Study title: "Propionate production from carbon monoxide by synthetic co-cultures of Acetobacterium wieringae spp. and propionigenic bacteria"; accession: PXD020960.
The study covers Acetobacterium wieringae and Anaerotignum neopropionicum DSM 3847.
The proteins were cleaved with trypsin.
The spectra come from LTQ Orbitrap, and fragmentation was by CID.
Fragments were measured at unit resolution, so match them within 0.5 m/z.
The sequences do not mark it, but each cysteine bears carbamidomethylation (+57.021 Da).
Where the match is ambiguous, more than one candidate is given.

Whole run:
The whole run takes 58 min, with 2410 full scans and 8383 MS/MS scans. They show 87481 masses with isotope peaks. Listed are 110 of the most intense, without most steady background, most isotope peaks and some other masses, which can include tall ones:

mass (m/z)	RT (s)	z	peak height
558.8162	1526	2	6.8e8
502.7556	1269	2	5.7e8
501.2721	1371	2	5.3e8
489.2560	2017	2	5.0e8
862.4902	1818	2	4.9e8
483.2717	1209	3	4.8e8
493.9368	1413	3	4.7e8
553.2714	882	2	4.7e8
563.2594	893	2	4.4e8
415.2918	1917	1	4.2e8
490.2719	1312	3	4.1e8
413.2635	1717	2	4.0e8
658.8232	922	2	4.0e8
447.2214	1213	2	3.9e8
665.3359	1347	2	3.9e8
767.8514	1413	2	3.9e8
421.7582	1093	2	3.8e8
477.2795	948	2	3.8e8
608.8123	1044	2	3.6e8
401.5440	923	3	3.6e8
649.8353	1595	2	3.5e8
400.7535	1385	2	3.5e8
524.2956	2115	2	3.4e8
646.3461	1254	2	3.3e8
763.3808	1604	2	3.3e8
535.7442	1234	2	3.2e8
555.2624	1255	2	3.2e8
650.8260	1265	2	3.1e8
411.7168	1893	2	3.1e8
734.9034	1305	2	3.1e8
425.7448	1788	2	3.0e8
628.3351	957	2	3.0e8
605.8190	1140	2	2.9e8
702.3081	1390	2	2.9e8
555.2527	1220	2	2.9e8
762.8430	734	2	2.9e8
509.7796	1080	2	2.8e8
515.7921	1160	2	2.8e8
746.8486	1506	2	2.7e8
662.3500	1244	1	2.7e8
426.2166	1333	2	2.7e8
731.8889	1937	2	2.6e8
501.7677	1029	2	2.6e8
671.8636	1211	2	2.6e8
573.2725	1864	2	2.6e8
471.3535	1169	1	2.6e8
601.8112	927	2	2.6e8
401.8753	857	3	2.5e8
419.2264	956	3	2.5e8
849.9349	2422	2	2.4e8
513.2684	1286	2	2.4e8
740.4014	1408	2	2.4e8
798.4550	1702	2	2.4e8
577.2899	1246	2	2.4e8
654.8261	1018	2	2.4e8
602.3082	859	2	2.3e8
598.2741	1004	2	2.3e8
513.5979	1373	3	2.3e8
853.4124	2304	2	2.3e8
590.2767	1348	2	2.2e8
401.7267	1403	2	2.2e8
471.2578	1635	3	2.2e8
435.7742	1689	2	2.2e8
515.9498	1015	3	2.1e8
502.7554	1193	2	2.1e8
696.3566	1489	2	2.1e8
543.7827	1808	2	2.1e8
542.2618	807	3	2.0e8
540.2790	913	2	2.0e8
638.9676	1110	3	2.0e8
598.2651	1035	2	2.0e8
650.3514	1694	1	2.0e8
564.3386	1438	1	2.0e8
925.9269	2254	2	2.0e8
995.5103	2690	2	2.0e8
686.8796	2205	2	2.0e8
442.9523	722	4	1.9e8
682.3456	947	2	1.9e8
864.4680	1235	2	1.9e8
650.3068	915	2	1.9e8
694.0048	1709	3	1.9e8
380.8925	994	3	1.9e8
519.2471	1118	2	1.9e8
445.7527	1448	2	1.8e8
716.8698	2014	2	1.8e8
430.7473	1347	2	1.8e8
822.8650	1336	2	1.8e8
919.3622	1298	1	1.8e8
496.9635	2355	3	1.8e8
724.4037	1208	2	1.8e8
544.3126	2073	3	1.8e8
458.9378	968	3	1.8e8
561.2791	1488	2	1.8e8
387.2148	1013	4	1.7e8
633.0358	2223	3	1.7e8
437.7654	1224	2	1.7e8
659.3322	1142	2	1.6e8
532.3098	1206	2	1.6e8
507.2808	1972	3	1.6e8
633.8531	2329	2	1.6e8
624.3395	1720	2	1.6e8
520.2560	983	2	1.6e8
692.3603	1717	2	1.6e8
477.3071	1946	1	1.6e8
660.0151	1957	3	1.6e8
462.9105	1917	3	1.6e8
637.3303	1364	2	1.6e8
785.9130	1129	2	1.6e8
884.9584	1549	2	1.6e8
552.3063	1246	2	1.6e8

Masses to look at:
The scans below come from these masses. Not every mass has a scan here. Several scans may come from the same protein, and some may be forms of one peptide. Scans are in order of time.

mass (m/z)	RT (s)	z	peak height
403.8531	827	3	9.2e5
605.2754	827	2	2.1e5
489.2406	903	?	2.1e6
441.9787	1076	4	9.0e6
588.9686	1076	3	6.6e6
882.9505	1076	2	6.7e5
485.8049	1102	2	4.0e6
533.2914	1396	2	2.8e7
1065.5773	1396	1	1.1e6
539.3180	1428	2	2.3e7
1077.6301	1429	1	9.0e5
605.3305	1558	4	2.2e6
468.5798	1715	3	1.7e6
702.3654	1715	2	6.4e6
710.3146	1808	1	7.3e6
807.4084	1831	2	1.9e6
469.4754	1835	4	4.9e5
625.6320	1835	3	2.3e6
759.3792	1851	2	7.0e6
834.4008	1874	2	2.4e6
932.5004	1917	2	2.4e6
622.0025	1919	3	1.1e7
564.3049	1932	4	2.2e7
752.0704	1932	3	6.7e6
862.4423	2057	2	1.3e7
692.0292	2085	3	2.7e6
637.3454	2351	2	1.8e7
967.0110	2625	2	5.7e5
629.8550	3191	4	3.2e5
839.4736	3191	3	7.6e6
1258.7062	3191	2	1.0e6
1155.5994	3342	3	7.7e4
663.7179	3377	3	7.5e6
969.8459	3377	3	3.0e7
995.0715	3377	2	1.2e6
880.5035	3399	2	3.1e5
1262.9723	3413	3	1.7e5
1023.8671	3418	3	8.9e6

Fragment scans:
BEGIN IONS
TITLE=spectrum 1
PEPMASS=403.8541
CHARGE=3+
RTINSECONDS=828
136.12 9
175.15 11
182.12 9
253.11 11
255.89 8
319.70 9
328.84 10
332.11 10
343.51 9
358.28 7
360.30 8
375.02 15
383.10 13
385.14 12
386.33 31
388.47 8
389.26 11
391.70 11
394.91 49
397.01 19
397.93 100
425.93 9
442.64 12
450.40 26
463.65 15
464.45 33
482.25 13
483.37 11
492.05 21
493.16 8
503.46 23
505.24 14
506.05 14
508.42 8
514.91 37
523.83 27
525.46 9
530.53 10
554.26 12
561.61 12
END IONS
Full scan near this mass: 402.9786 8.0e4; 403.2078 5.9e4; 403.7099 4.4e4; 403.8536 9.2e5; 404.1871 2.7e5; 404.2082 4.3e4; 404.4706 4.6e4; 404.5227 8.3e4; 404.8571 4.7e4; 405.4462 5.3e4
Proposed sequence: HDVMAHVHTY
Match confidence: 0.90
From: Adenylosuccinate lyase (purB, A0A1F2PH19)
Fragment assignments: {"imm Y": 136.12, "y1": 182.12, "b2": 253.11, "y5²⁺": 328.84, "y9³⁺": 358.28, "prec-H2O³⁺": 397.93, "b8²⁺": 464.45, "b9²⁺": 514.91, "b5": 554.26}

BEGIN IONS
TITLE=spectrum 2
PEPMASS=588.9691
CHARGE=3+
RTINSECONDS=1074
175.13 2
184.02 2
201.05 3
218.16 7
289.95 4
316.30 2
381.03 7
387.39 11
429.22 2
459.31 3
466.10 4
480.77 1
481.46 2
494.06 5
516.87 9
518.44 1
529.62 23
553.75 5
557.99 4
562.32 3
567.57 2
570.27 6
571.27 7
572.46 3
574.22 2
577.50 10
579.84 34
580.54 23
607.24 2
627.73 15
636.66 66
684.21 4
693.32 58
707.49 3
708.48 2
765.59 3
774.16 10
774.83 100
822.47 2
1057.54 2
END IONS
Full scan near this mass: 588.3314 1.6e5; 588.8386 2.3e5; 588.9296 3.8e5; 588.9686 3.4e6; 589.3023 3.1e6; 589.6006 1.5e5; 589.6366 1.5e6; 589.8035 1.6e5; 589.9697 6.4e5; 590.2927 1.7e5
Proposed sequence: GCYILTPEEKDKVGR
Match confidence: 0.99
From: Aldehyde-alcohol dehydrogenase (adhE, A0A136WFY6, Anaerotignum neopropionicum)
Fragment assignments: {"y1": 175.13, "b2": 218.16, "b3": 381.03, "y4": 459.31, "b4": 494.06, "y13³⁺": 516.87, "y9²⁺": 529.62, "y5": 574.22, "y10²⁺": 579.84, "b5": 607.24, "y11-H2O²⁺ or y11-NH3²⁺": 627.73, "y11²⁺": 636.66, "y12²⁺": 693.32, "y13²⁺": 774.83, "y9": 1057.54}

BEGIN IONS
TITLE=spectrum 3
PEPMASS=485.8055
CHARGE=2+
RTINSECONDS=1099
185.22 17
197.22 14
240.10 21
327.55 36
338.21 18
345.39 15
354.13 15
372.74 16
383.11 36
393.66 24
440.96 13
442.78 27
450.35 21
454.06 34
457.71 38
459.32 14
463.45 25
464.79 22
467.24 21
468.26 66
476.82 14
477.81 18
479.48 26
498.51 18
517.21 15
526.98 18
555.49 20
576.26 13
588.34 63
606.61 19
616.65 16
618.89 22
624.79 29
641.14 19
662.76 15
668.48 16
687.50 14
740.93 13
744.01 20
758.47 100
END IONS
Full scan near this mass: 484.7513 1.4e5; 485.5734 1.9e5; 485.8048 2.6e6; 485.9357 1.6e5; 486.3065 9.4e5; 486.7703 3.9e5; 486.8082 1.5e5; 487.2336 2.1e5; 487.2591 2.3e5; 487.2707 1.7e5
Proposed sequence: VIAVATAAVR
Match confidence: 0.99
From: Exopolyphosphatase (ppx, A0A1F2PHR7)
Fragment assignments: {"a2": 185.22, "y3": 345.39, "b4": 383.11, "b5": 454.06, "prec-H2O²⁺": 476.82, "y5": 517.21, "b6": 555.49, "y6": 588.34, "y7": 687.50, "y8": 758.47}

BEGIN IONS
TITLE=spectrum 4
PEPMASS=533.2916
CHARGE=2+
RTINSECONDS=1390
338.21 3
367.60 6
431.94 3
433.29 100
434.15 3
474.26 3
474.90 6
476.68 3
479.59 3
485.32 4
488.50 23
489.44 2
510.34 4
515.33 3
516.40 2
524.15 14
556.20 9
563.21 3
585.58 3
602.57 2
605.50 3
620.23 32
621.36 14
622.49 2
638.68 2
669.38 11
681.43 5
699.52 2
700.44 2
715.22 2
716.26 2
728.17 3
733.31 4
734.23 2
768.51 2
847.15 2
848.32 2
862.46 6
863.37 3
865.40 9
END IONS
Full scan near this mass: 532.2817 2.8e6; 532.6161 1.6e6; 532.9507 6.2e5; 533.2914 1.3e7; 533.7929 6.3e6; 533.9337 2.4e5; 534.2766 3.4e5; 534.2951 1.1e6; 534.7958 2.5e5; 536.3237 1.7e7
Proposed sequence: LSPVLAM(+15.99)YR
Match confidence: 0.99
From: Aldehyde-alcohol dehydrogenase (adhE, A0A136WFY6, Anaerotignum neopropionicum)
Fragment assignments: {"y2": 338.21, "y7²⁺": 433.29, "y3": 485.32, "b5": 510.34, "prec-H2O²⁺": 524.15, "y4": 556.20, "b6-H2O": 563.21, "y5": 669.38, "y6": 768.51, "y7-NH3": 848.32, "y7": 865.40}

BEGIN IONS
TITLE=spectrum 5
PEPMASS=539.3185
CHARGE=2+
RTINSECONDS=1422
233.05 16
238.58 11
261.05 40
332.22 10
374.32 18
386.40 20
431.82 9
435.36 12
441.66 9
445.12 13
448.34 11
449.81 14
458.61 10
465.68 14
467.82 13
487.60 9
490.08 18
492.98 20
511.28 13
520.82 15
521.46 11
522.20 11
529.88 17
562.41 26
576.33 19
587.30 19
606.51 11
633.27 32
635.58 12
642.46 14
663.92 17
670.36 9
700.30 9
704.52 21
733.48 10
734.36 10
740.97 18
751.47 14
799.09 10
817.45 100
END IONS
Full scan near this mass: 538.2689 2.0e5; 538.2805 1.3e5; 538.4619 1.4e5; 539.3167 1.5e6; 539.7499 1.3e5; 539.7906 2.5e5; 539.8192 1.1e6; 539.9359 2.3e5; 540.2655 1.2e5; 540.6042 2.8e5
Proposed sequence: IFLAAATAATK
Match confidence: 0.99
From: Aldehyde-alcohol dehydrogenase (adhE, A0A136WFY6, Anaerotignum neopropionicum)
Fragment assignments: {"a2": 233.05, "b2": 261.05, "b3": 374.32, "b4": 445.12, "y6": 562.41, "b6": 587.30, "y7": 633.27, "b7-H2O": 670.36, "y8": 704.52, "y9": 817.45}

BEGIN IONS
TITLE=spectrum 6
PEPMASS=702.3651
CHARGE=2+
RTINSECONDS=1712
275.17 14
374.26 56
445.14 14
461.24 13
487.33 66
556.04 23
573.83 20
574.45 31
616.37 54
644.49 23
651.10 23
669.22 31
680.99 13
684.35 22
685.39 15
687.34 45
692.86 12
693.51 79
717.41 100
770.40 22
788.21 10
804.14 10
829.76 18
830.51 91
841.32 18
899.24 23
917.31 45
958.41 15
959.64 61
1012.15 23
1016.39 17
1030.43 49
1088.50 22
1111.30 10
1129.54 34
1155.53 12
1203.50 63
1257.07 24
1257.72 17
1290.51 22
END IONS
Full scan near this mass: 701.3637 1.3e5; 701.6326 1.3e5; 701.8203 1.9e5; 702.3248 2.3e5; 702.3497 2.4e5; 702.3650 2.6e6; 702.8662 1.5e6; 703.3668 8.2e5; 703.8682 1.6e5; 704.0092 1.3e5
Proposed sequence: ISDEEITEIVQK
Match confidence: 0.99
From: S-adenosylmethionine synthase (metK, A0A136WBY3, Anaerotignum neopropionicum)
Fragment assignments: {"y2": 275.17, "y3": 374.26, "b4": 445.14, "y4": 487.33, "b5-H2O": 556.04, "b5": 574.45, "y5": 616.37, "b6-H2O": 669.22, "b6": 687.34, "prec-H2O²⁺": 693.51, "y6": 717.41, "b7-H2O": 770.40, "b7": 788.21, "y7": 830.51, "b8": 917.31, "y8": 959.64, "b9": 1030.43, "y9": 1088.50, "b10": 1129.54, "y10": 1203.50, "b11": 1257.72, "y11": 1290.51}

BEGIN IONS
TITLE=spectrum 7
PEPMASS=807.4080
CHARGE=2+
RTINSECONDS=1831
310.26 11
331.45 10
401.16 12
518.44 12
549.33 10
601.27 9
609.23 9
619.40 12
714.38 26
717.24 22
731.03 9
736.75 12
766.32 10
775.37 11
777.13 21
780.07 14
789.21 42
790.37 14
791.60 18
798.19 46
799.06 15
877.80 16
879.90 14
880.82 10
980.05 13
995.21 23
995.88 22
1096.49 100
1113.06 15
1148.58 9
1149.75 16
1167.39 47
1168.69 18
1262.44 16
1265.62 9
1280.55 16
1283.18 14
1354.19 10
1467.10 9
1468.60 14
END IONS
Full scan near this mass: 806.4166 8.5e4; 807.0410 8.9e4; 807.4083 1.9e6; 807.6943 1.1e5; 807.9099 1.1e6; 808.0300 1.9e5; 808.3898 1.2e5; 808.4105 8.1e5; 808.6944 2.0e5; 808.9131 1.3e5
Proposed sequence: VSM(+15.99)LATDYTDGLALK
Match confidence: 0.99
From: Aldehyde-alcohol dehydrogenase (adhE, A0A136WFY6, Anaerotignum neopropionicum)
Fragment assignments: {"b6-H2O": 601.27, "y13²⁺": 714.38, "y7": 717.24, "prec-H2O²⁺": 798.19, "y9": 995.21, "y10": 1096.49, "y11": 1167.39, "y12-H2O": 1262.44, "y12": 1280.55, "b12": 1283.18}

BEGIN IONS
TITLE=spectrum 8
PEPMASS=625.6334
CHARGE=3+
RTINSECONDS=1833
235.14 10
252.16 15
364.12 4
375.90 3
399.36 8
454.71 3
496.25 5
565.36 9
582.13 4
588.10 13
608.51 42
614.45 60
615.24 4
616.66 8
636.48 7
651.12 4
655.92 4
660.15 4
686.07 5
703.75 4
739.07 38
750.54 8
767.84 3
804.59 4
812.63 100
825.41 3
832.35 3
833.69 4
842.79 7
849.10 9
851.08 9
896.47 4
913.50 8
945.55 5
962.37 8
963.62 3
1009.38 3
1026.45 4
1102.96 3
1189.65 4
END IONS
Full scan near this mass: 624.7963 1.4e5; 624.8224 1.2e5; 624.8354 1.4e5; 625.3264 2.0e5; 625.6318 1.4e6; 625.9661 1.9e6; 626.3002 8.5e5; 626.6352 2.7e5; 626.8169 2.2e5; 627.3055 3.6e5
Proposed sequence: NHFASEYIYNAFKDR
Match confidence: 0.99
From: Aldehyde-alcohol dehydrogenase (adhE, A0A136WFY6, Anaerotignum neopropionicum)
Fragment assignments: {"b2-NH3": 235.14, "b2": 252.16, "y6²⁺": 375.90, "b3": 399.36, "y4": 565.36, "y14³⁺": 588.10, "y5": 636.48, "b11²⁺": 655.92, "y10²⁺": 660.15, "y12²⁺": 739.07, "y6": 750.54, "y13²⁺": 812.63, "b7-NH3": 832.35, "b7": 849.10, "b14²⁺": 851.08, "y7-NH3": 896.47, "y7": 913.50, "b8-NH3": 945.55, "b8": 962.37, "y8": 1026.45, "y9": 1189.65}

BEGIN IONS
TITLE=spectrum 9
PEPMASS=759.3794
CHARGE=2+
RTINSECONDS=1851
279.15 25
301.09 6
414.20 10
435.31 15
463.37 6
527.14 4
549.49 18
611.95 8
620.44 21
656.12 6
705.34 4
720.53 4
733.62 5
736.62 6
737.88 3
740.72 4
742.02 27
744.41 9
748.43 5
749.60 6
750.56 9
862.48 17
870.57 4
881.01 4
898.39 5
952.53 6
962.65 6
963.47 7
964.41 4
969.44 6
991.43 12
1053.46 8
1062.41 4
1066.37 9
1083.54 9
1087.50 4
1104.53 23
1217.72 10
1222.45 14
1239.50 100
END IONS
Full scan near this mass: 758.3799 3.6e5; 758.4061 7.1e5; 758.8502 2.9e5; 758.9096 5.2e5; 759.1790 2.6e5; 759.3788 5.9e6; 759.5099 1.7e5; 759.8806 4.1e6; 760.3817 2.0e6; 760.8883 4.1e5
Proposed sequence: none found

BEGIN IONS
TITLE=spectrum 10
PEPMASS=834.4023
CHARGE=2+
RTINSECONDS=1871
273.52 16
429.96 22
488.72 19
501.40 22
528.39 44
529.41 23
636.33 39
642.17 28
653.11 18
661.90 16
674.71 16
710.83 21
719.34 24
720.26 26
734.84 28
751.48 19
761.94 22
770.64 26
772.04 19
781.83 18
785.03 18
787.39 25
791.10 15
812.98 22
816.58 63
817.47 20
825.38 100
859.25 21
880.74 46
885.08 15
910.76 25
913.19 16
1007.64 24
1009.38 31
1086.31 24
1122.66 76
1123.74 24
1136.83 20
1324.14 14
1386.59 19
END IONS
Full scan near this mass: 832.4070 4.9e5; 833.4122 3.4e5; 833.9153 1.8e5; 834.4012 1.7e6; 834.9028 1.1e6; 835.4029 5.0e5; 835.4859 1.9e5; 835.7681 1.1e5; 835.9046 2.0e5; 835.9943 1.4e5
Proposed sequence: QTCGVLEEDTAFGIK
Match confidence: 0.99
From: Aldehyde-alcohol dehydrogenase (adhE, A0A136WFY6, Anaerotignum neopropionicum)
Fragment assignments: {"b5-H2O": 528.39, "y6": 636.33, "b6-NH3": 642.17, "y13²⁺": 720.26, "y7": 751.48, "y14²⁺": 770.64, "prec-H2O²⁺": 825.38, "y8": 880.74, "y9": 1009.38, "y10": 1122.66, "y10+i": 1123.74}

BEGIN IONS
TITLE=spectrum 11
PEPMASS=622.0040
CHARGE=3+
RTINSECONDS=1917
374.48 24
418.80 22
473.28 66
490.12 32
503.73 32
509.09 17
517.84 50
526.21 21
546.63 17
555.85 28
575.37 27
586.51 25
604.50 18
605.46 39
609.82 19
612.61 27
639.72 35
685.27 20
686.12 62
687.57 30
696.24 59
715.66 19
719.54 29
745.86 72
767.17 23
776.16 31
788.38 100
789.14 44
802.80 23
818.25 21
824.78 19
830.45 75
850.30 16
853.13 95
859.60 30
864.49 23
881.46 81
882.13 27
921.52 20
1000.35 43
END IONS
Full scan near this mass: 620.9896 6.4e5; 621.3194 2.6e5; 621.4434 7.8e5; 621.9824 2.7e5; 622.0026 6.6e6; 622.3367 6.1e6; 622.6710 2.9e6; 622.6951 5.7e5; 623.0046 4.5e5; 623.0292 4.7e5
Proposed sequence: AGNAISHNVGIDELVNIK
Match confidence: 0.99
From: Aldehyde-alcohol dehydrogenase (adhE, A0A136WFY6, Anaerotignum neopropionicum)
Fragment assignments: {"y3 or b8-H2O²⁺": 374.48, "y4": 473.28, "b11²⁺ or y14³⁺": 517.84, "b12²⁺": 575.37, "y5": 586.51, "b13²⁺": 639.72, "b14²⁺": 696.24, "y6": 715.66, "y13²⁺": 719.54, "b15²⁺": 745.86, "y14²⁺": 776.16, "y7": 830.45, "b17²⁺ or y16-H2O²⁺": 859.60, "b9": 864.49, "b10": 921.52, "y9": 1000.35}

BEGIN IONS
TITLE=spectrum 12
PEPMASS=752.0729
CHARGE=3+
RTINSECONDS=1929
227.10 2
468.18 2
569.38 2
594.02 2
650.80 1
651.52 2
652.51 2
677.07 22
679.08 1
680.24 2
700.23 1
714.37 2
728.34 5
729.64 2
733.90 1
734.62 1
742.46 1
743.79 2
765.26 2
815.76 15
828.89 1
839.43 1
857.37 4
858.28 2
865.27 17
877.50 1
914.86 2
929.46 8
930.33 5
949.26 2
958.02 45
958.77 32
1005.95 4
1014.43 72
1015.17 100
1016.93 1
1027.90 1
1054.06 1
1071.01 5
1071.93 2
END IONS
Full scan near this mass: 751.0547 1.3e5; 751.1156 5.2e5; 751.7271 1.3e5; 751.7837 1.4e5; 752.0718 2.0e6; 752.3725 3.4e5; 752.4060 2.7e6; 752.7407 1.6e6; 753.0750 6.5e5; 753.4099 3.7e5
Proposed sequence: ILIGEVTEVDVTKEPFAHEK
Match confidence: 0.99
From: Aldehyde-alcohol dehydrogenase (adhE, A0A136WFY6, Anaerotignum neopropionicum)
Fragment assignments: {"y18³⁺": 677.07, "y6": 728.34, "y14²⁺": 815.76, "y7": 857.37, "y7+i": 858.28, "y15²⁺": 865.27, "y16²⁺": 929.46, "y17²⁺": 958.02, "y18²⁺": 1014.43, "y19²⁺": 1071.01}

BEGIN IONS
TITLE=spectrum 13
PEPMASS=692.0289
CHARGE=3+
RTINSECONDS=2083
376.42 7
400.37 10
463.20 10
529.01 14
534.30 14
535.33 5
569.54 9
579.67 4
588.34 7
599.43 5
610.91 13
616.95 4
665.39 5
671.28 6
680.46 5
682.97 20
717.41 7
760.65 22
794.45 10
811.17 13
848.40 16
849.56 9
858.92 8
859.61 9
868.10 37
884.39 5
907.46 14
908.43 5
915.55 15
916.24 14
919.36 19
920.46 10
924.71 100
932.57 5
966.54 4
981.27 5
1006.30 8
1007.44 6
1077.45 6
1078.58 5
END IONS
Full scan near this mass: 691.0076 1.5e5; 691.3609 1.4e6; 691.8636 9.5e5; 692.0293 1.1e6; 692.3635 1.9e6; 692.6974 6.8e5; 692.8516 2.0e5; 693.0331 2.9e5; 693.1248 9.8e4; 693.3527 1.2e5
Proposed sequence: ILINTPSSHGGIGDLYNFR
Match confidence: 0.90
From: Aldehyde-alcohol dehydrogenase (adhE, A0A136WFY6, Anaerotignum neopropionicum)
Fragment assignments: {"y4": 599.43, "y14²⁺": 760.65, "y15²⁺ or b16-H2O²⁺": 811.17, "y16-H2O²⁺": 858.92, "y16²⁺": 868.10, "y7": 884.39, "y17-H2O²⁺": 915.55, "y17²⁺": 924.71, "y18²⁺": 981.27, "b11": 1077.45}

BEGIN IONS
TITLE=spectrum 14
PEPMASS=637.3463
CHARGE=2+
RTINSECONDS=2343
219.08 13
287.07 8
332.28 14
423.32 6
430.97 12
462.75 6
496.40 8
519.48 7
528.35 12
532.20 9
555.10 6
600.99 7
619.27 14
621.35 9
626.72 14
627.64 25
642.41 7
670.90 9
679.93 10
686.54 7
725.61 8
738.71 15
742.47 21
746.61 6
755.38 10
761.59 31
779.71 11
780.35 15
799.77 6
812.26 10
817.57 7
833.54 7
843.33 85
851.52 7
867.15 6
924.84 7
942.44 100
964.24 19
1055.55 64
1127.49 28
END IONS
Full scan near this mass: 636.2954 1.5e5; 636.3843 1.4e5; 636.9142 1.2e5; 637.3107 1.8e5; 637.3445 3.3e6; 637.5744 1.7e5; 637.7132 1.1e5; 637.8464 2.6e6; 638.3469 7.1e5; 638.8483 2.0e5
Proposed sequence: AFIVTDGFLYK
Match confidence: 0.99
From: Aldehyde-alcohol dehydrogenase (adhE, A0A136WFY6, Anaerotignum neopropionicum)
Fragment assignments: {"b2": 219.08, "b3": 332.28, "y3": 423.32, "b4": 430.97, "y8-H2O²⁺": 462.75, "y9-H2O²⁺": 519.48, "y9²⁺": 528.35, "b5": 532.20, "a6": 619.27, "y6": 742.47, "b8-H2O": 833.54, "y7": 843.33, "b8": 851.52, "y8": 942.44, "b9": 964.24, "y9": 1055.55, "b10": 1127.49}

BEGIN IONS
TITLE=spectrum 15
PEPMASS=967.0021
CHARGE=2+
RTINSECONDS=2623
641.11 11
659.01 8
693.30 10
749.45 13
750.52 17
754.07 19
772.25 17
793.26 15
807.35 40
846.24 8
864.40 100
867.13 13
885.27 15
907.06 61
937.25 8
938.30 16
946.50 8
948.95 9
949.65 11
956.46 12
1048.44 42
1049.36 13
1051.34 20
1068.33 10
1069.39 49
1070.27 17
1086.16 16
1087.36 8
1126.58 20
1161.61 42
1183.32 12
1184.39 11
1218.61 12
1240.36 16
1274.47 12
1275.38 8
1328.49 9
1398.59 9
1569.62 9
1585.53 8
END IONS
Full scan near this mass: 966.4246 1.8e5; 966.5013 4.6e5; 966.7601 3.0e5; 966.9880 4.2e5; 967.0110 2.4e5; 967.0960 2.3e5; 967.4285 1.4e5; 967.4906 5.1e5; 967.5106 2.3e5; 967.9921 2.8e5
Proposed sequence: EFAPDVIIAIGGGSAMDAAK
Match confidence: 0.90
From: Aldehyde-alcohol dehydrogenase (adhE, A0A136WFY6, Anaerotignum neopropionicum)
Fragment assignments: {"b6-H2O": 641.11, "b6": 659.01, "y7": 693.30, "y8": 750.52, "b7": 772.25, "y17²⁺": 793.26, "y9": 807.35, "y10-H2O": 846.24, "y10": 864.40, "b8": 885.27, "b9-H2O": 938.30, "b9": 956.46, "y12": 1048.44, "y12+i": 1049.36, "b10": 1069.39, "b10+i": 1070.27, "b11": 1126.58, "y13": 1161.61, "y14": 1274.47, "y14+i": 1275.38, "b15": 1398.59, "y17": 1585.53}

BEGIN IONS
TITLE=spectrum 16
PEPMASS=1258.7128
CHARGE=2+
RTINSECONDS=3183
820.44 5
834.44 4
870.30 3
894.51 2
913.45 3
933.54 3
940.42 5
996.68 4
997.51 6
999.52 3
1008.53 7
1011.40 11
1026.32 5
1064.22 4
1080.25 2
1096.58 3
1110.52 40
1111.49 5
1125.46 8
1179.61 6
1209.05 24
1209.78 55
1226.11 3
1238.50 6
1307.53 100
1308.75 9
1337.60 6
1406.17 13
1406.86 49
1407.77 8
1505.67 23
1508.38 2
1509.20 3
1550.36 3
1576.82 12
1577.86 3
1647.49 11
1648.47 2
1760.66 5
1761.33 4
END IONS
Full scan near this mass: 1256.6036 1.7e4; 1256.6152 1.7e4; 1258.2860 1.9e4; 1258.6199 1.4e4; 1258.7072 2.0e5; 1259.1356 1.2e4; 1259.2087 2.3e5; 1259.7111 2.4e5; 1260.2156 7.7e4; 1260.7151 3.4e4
Proposed sequence: IFEPIGVIAAVVPTTNPTSTTIFK
Match confidence: 0.90
From: Aldehyde-alcohol dehydrogenase (adhE, A0A136WFY6, Anaerotignum neopropionicum)
Fragment assignments: {"y8": 894.51, "b9": 940.42, "y9": 1008.53, "b10": 1011.40, "y21²⁺": 1064.22, "b11": 1110.52, "b11+i": 1111.49, "b12": 1209.78, "y12": 1307.53, "y13": 1406.86, "y14": 1505.67, "y15": 1576.82, "y15+i": 1577.86, "y16": 1647.49, "y16+i": 1648.47}

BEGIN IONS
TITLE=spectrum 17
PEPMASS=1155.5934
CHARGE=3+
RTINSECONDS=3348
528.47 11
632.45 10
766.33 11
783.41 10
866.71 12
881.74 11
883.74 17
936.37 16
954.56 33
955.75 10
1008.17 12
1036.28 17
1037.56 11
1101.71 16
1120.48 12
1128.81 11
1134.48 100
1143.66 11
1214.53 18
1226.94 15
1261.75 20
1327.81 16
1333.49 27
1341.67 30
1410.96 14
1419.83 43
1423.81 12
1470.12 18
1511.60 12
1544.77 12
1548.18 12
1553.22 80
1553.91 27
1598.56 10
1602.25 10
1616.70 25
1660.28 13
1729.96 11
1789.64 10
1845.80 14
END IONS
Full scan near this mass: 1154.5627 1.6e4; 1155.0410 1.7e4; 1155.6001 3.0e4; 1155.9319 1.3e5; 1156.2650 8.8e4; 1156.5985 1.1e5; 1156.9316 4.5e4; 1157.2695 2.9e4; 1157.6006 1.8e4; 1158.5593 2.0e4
Proposed sequence: SSGKPAVGVGNGNTPALIDESADILM(+15.99)AVNSVIHSK
Match confidence: 0.90
From: Aldehyde-alcohol dehydrogenase (adhE, A0A136WFY6, Anaerotignum neopropionicum)
Fragment assignments: {"b6": 528.47, "b9-NH3 or y7-H2O": 766.33, "b9": 783.41, "y8": 883.74, "y9 or b11": 954.56, "y19²⁺ or y31³⁺": 1036.28, "y10": 1101.71, "y21²⁺": 1120.48, "y11": 1214.53, "y12": 1327.81, "y26²⁺ or b28²⁺": 1341.67, "y28-H2O²⁺": 1410.96, "y28²⁺": 1419.83, "b32²⁺": 1548.18, "y31²⁺": 1553.22, "b33²⁺": 1616.70, "b34²⁺": 1660.28, "y16": 1729.96}

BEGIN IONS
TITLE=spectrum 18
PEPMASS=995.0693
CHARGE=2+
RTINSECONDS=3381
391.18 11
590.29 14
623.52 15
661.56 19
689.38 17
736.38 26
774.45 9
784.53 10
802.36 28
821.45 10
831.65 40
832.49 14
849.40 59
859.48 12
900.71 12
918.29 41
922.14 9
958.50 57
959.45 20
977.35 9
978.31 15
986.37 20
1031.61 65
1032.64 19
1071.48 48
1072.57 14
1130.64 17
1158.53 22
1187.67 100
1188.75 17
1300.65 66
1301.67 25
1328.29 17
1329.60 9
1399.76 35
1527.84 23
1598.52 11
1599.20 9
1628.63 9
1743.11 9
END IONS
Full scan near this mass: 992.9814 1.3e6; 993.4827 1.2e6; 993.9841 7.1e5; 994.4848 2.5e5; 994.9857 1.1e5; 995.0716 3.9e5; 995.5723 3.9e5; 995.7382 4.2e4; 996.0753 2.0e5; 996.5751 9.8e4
Proposed sequence: KFDAQVLGVLSGIAQTLTK
Match confidence: 0.99
From: Adenylosuccinate lyase (purB, A0A1F2PH19)
Fragment assignments: {"b3": 391.18, "b5 or y5": 590.29, "b6": 689.38, "y7": 774.45, "b7-H2O": 784.53, "b7": 802.36, "y8": 831.65, "y8+i": 832.49, "b8": 859.48, "b18²⁺ or y18-H2O²⁺": 922.14, "b9": 958.50, "b9+i": 959.45, "prec-H2O²⁺": 986.37, "y10": 1031.61, "y10+i": 1032.64, "b10": 1071.48, "b10+i": 1072.57, "y11": 1130.64, "b11": 1158.53, "y12": 1187.67, "y12+i": 1188.75, "y13": 1300.65, "y13+i": 1301.67, "y14 or b14": 1399.76, "y15 or b15": 1527.84}

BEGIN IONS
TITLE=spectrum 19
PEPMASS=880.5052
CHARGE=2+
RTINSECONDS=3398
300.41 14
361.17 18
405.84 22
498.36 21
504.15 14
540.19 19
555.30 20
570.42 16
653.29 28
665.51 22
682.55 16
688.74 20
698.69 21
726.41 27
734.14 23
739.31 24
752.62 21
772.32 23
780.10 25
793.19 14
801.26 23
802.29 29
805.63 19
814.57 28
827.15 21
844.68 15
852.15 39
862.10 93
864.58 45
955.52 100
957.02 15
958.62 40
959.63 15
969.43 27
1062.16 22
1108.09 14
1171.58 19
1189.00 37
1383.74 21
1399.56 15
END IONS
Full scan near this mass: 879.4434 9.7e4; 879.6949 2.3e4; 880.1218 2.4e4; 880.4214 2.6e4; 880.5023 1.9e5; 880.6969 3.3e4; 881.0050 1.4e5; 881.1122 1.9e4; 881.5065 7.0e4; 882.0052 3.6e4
Proposed sequence: not identified

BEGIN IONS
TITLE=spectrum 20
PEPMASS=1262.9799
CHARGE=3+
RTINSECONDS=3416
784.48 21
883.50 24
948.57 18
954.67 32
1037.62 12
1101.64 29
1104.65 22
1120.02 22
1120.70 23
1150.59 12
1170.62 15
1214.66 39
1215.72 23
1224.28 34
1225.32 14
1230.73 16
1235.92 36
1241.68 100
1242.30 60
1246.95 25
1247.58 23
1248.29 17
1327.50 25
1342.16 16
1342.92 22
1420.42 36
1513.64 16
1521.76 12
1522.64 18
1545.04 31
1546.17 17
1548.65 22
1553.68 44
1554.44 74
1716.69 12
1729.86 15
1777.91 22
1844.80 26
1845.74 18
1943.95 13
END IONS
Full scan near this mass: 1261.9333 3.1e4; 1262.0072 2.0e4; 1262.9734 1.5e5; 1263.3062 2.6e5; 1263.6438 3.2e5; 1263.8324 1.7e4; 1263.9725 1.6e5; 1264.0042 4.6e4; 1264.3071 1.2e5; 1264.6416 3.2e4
Against scan 17, this peptide measures about 322.16 Da heavier. Shared peaks include scan 17's y8, y10, y11, y12, y16, y21²⁺ and y31²⁺.
Proposed sequence: SAYSSGKPAVGVGN(+0.98)GNTPALIDESADILM(+15.99)AVNSVIHSK
Match confidence: 0.55
Other possibilities: SAYSSGKPAVGVGNGN(+0.98)TPALIDESADILM(+15.99)AVNSVIHSK (prob. 0.25)
Same sequence; the site is what is uncertain.
From: Aldehyde-alcohol dehydrogenase (adhE, A0A136WFY6, Anaerotignum neopropionicum), if the peptide is right
Fragment assignments, assuming the first: {"y7": 784.48, "y8": 883.50, "b10": 948.57, "y9": 954.67, "y10": 1101.64, "b12": 1104.65, "y21²⁺": 1120.02, "y22²⁺": 1170.62, "y11": 1214.66, "y11+i": 1215.72, "b26²⁺": 1230.73, "y12": 1327.50, "y26²⁺": 1342.16, "y28²⁺": 1420.42, "y14": 1513.64, "b17": 1548.65, "y31²⁺": 1553.68, "b19": 1716.69, "y16": 1729.86, "y17": 1844.80, "y17+i": 1845.74}

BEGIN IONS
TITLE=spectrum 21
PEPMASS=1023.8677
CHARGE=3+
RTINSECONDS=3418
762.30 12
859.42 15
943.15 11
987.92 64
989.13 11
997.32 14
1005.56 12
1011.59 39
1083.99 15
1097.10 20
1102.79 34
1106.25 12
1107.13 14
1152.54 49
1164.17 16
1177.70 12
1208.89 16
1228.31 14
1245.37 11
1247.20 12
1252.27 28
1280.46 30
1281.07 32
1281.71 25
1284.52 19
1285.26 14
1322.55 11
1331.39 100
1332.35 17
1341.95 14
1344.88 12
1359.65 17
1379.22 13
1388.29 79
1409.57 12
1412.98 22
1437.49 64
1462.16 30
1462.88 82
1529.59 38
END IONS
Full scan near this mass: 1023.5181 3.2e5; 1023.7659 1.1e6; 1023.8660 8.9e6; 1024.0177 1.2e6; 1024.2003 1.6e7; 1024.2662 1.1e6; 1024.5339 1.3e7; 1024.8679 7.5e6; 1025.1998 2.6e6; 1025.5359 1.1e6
Proposed sequence: APQQVDDFISEEVAPVLEANQDLLTLSK
Match confidence: 0.35
From: Adenylosuccinate lyase (purB, A0A1F2PH19), if the peptide is right
Fragment assignments: {"y10": 1102.79, "y12": 1344.88, "b12": 1359.65, "b27²⁺": 1462.16, "b14": 1529.59}

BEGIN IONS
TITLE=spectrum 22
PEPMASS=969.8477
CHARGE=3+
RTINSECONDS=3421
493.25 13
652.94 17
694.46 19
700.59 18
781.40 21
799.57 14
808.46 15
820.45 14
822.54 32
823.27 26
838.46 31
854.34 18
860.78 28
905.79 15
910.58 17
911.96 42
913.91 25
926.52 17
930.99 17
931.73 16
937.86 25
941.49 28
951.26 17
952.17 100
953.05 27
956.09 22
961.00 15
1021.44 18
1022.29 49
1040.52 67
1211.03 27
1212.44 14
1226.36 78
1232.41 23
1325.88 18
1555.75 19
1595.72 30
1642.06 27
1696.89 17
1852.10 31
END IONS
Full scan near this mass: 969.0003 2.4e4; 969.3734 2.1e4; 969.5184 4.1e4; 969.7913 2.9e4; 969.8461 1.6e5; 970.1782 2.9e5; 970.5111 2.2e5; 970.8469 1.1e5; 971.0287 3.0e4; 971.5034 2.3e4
Proposed sequence: no confident match

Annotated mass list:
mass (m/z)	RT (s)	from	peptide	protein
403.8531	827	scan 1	HDVMAHVHTY	purB
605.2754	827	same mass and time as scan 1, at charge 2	HDVMAHVHTY	purB
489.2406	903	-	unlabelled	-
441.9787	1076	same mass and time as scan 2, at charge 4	GCYILTPEEKDKVGR	adhE
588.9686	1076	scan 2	GCYILTPEEKDKVGR	adhE
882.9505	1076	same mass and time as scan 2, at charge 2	GCYILTPEEKDKVGR	adhE
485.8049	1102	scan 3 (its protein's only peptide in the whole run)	VIAVATAAVR	ppx (rests on one peptide)
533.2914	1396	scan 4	LSPVLAM(+15.99)YR	adhE
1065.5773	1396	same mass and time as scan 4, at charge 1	LSPVLAM(+15.99)YR	adhE
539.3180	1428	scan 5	IFLAAATAATK	adhE
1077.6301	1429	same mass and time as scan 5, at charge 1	IFLAAATAATK	adhE
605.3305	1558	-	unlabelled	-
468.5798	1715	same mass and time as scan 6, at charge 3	ISDEEITEIVQK	metK
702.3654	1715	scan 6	ISDEEITEIVQK	metK
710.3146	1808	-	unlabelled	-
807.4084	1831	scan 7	VSM(+15.99)LATDYTDGLALK	adhE
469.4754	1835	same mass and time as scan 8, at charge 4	NHFASEYIYNAFKDR	adhE
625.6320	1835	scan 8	NHFASEYIYNAFKDR	adhE
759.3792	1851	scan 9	unlabelled	-
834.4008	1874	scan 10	QTCGVLEEDTAFGIK	adhE
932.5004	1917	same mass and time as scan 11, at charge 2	AGNAISHNVGIDELVNIK	adhE
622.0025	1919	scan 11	AGNAISHNVGIDELVNIK	adhE
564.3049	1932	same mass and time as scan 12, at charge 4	ILIGEVTEVDVTKEPFAHEK	adhE
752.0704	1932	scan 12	ILIGEVTEVDVTKEPFAHEK	adhE
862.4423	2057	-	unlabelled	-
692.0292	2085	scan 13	ILINTPSSHGGIGDLYNFR	adhE
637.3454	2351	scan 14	AFIVTDGFLYK	adhE
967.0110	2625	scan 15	EFAPDVIIAIGGGSAMDAAK	adhE
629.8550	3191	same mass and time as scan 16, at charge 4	IFEPIGVIAAVVPTTNPTSTTIFK	adhE
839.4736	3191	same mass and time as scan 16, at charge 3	IFEPIGVIAAVVPTTNPTSTTIFK	adhE
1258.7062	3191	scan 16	IFEPIGVIAAVVPTTNPTSTTIFK	adhE
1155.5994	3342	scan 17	SSGKPAVGVGNGNTPALIDESADILM(+15.99)AVNSVIHSK	adhE
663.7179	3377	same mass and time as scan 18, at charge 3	KFDAQVLGVLSGIAQTLTK	purB
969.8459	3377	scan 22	unlabelled	-
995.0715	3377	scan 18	KFDAQVLGVLSGIAQTLTK	purB
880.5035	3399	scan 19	unlabelled	-
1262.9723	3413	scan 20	SAYSSGKPAVGVGN(+0.98)GNTPALIDESADILM(+15.99)AVNSVIHSK (uncertain)	adhE, if the peptide is right
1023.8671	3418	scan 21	APQQVDDFISEEVAPVLEANQDLLTLSK (only a guess)	purB, if the peptide is right

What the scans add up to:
- Scans 1 and 18: 2 peptides of Adenylosuccinate lyase (purB, A0A1F2PH19). These scans cover residues 78-87 and 238-256 of its 477 residues. Scan 21 may belong here too.
- Scans 2, 4, 5, 7, 8, 10, 11, 12, 13, 14, 15, 16 and 17: 13 peptides of Aldehyde-alcohol dehydrogenase (adhE, A0A136WFY6, Anaerotignum neopropionicum). These scans cover residues 50-60, 85-114, 116-139, 218-252, 284-298, 333-361, 410-428, 441-458, 499-509, 551-570 and 680-694 of its 880 residues. Scan 20 may belong here too.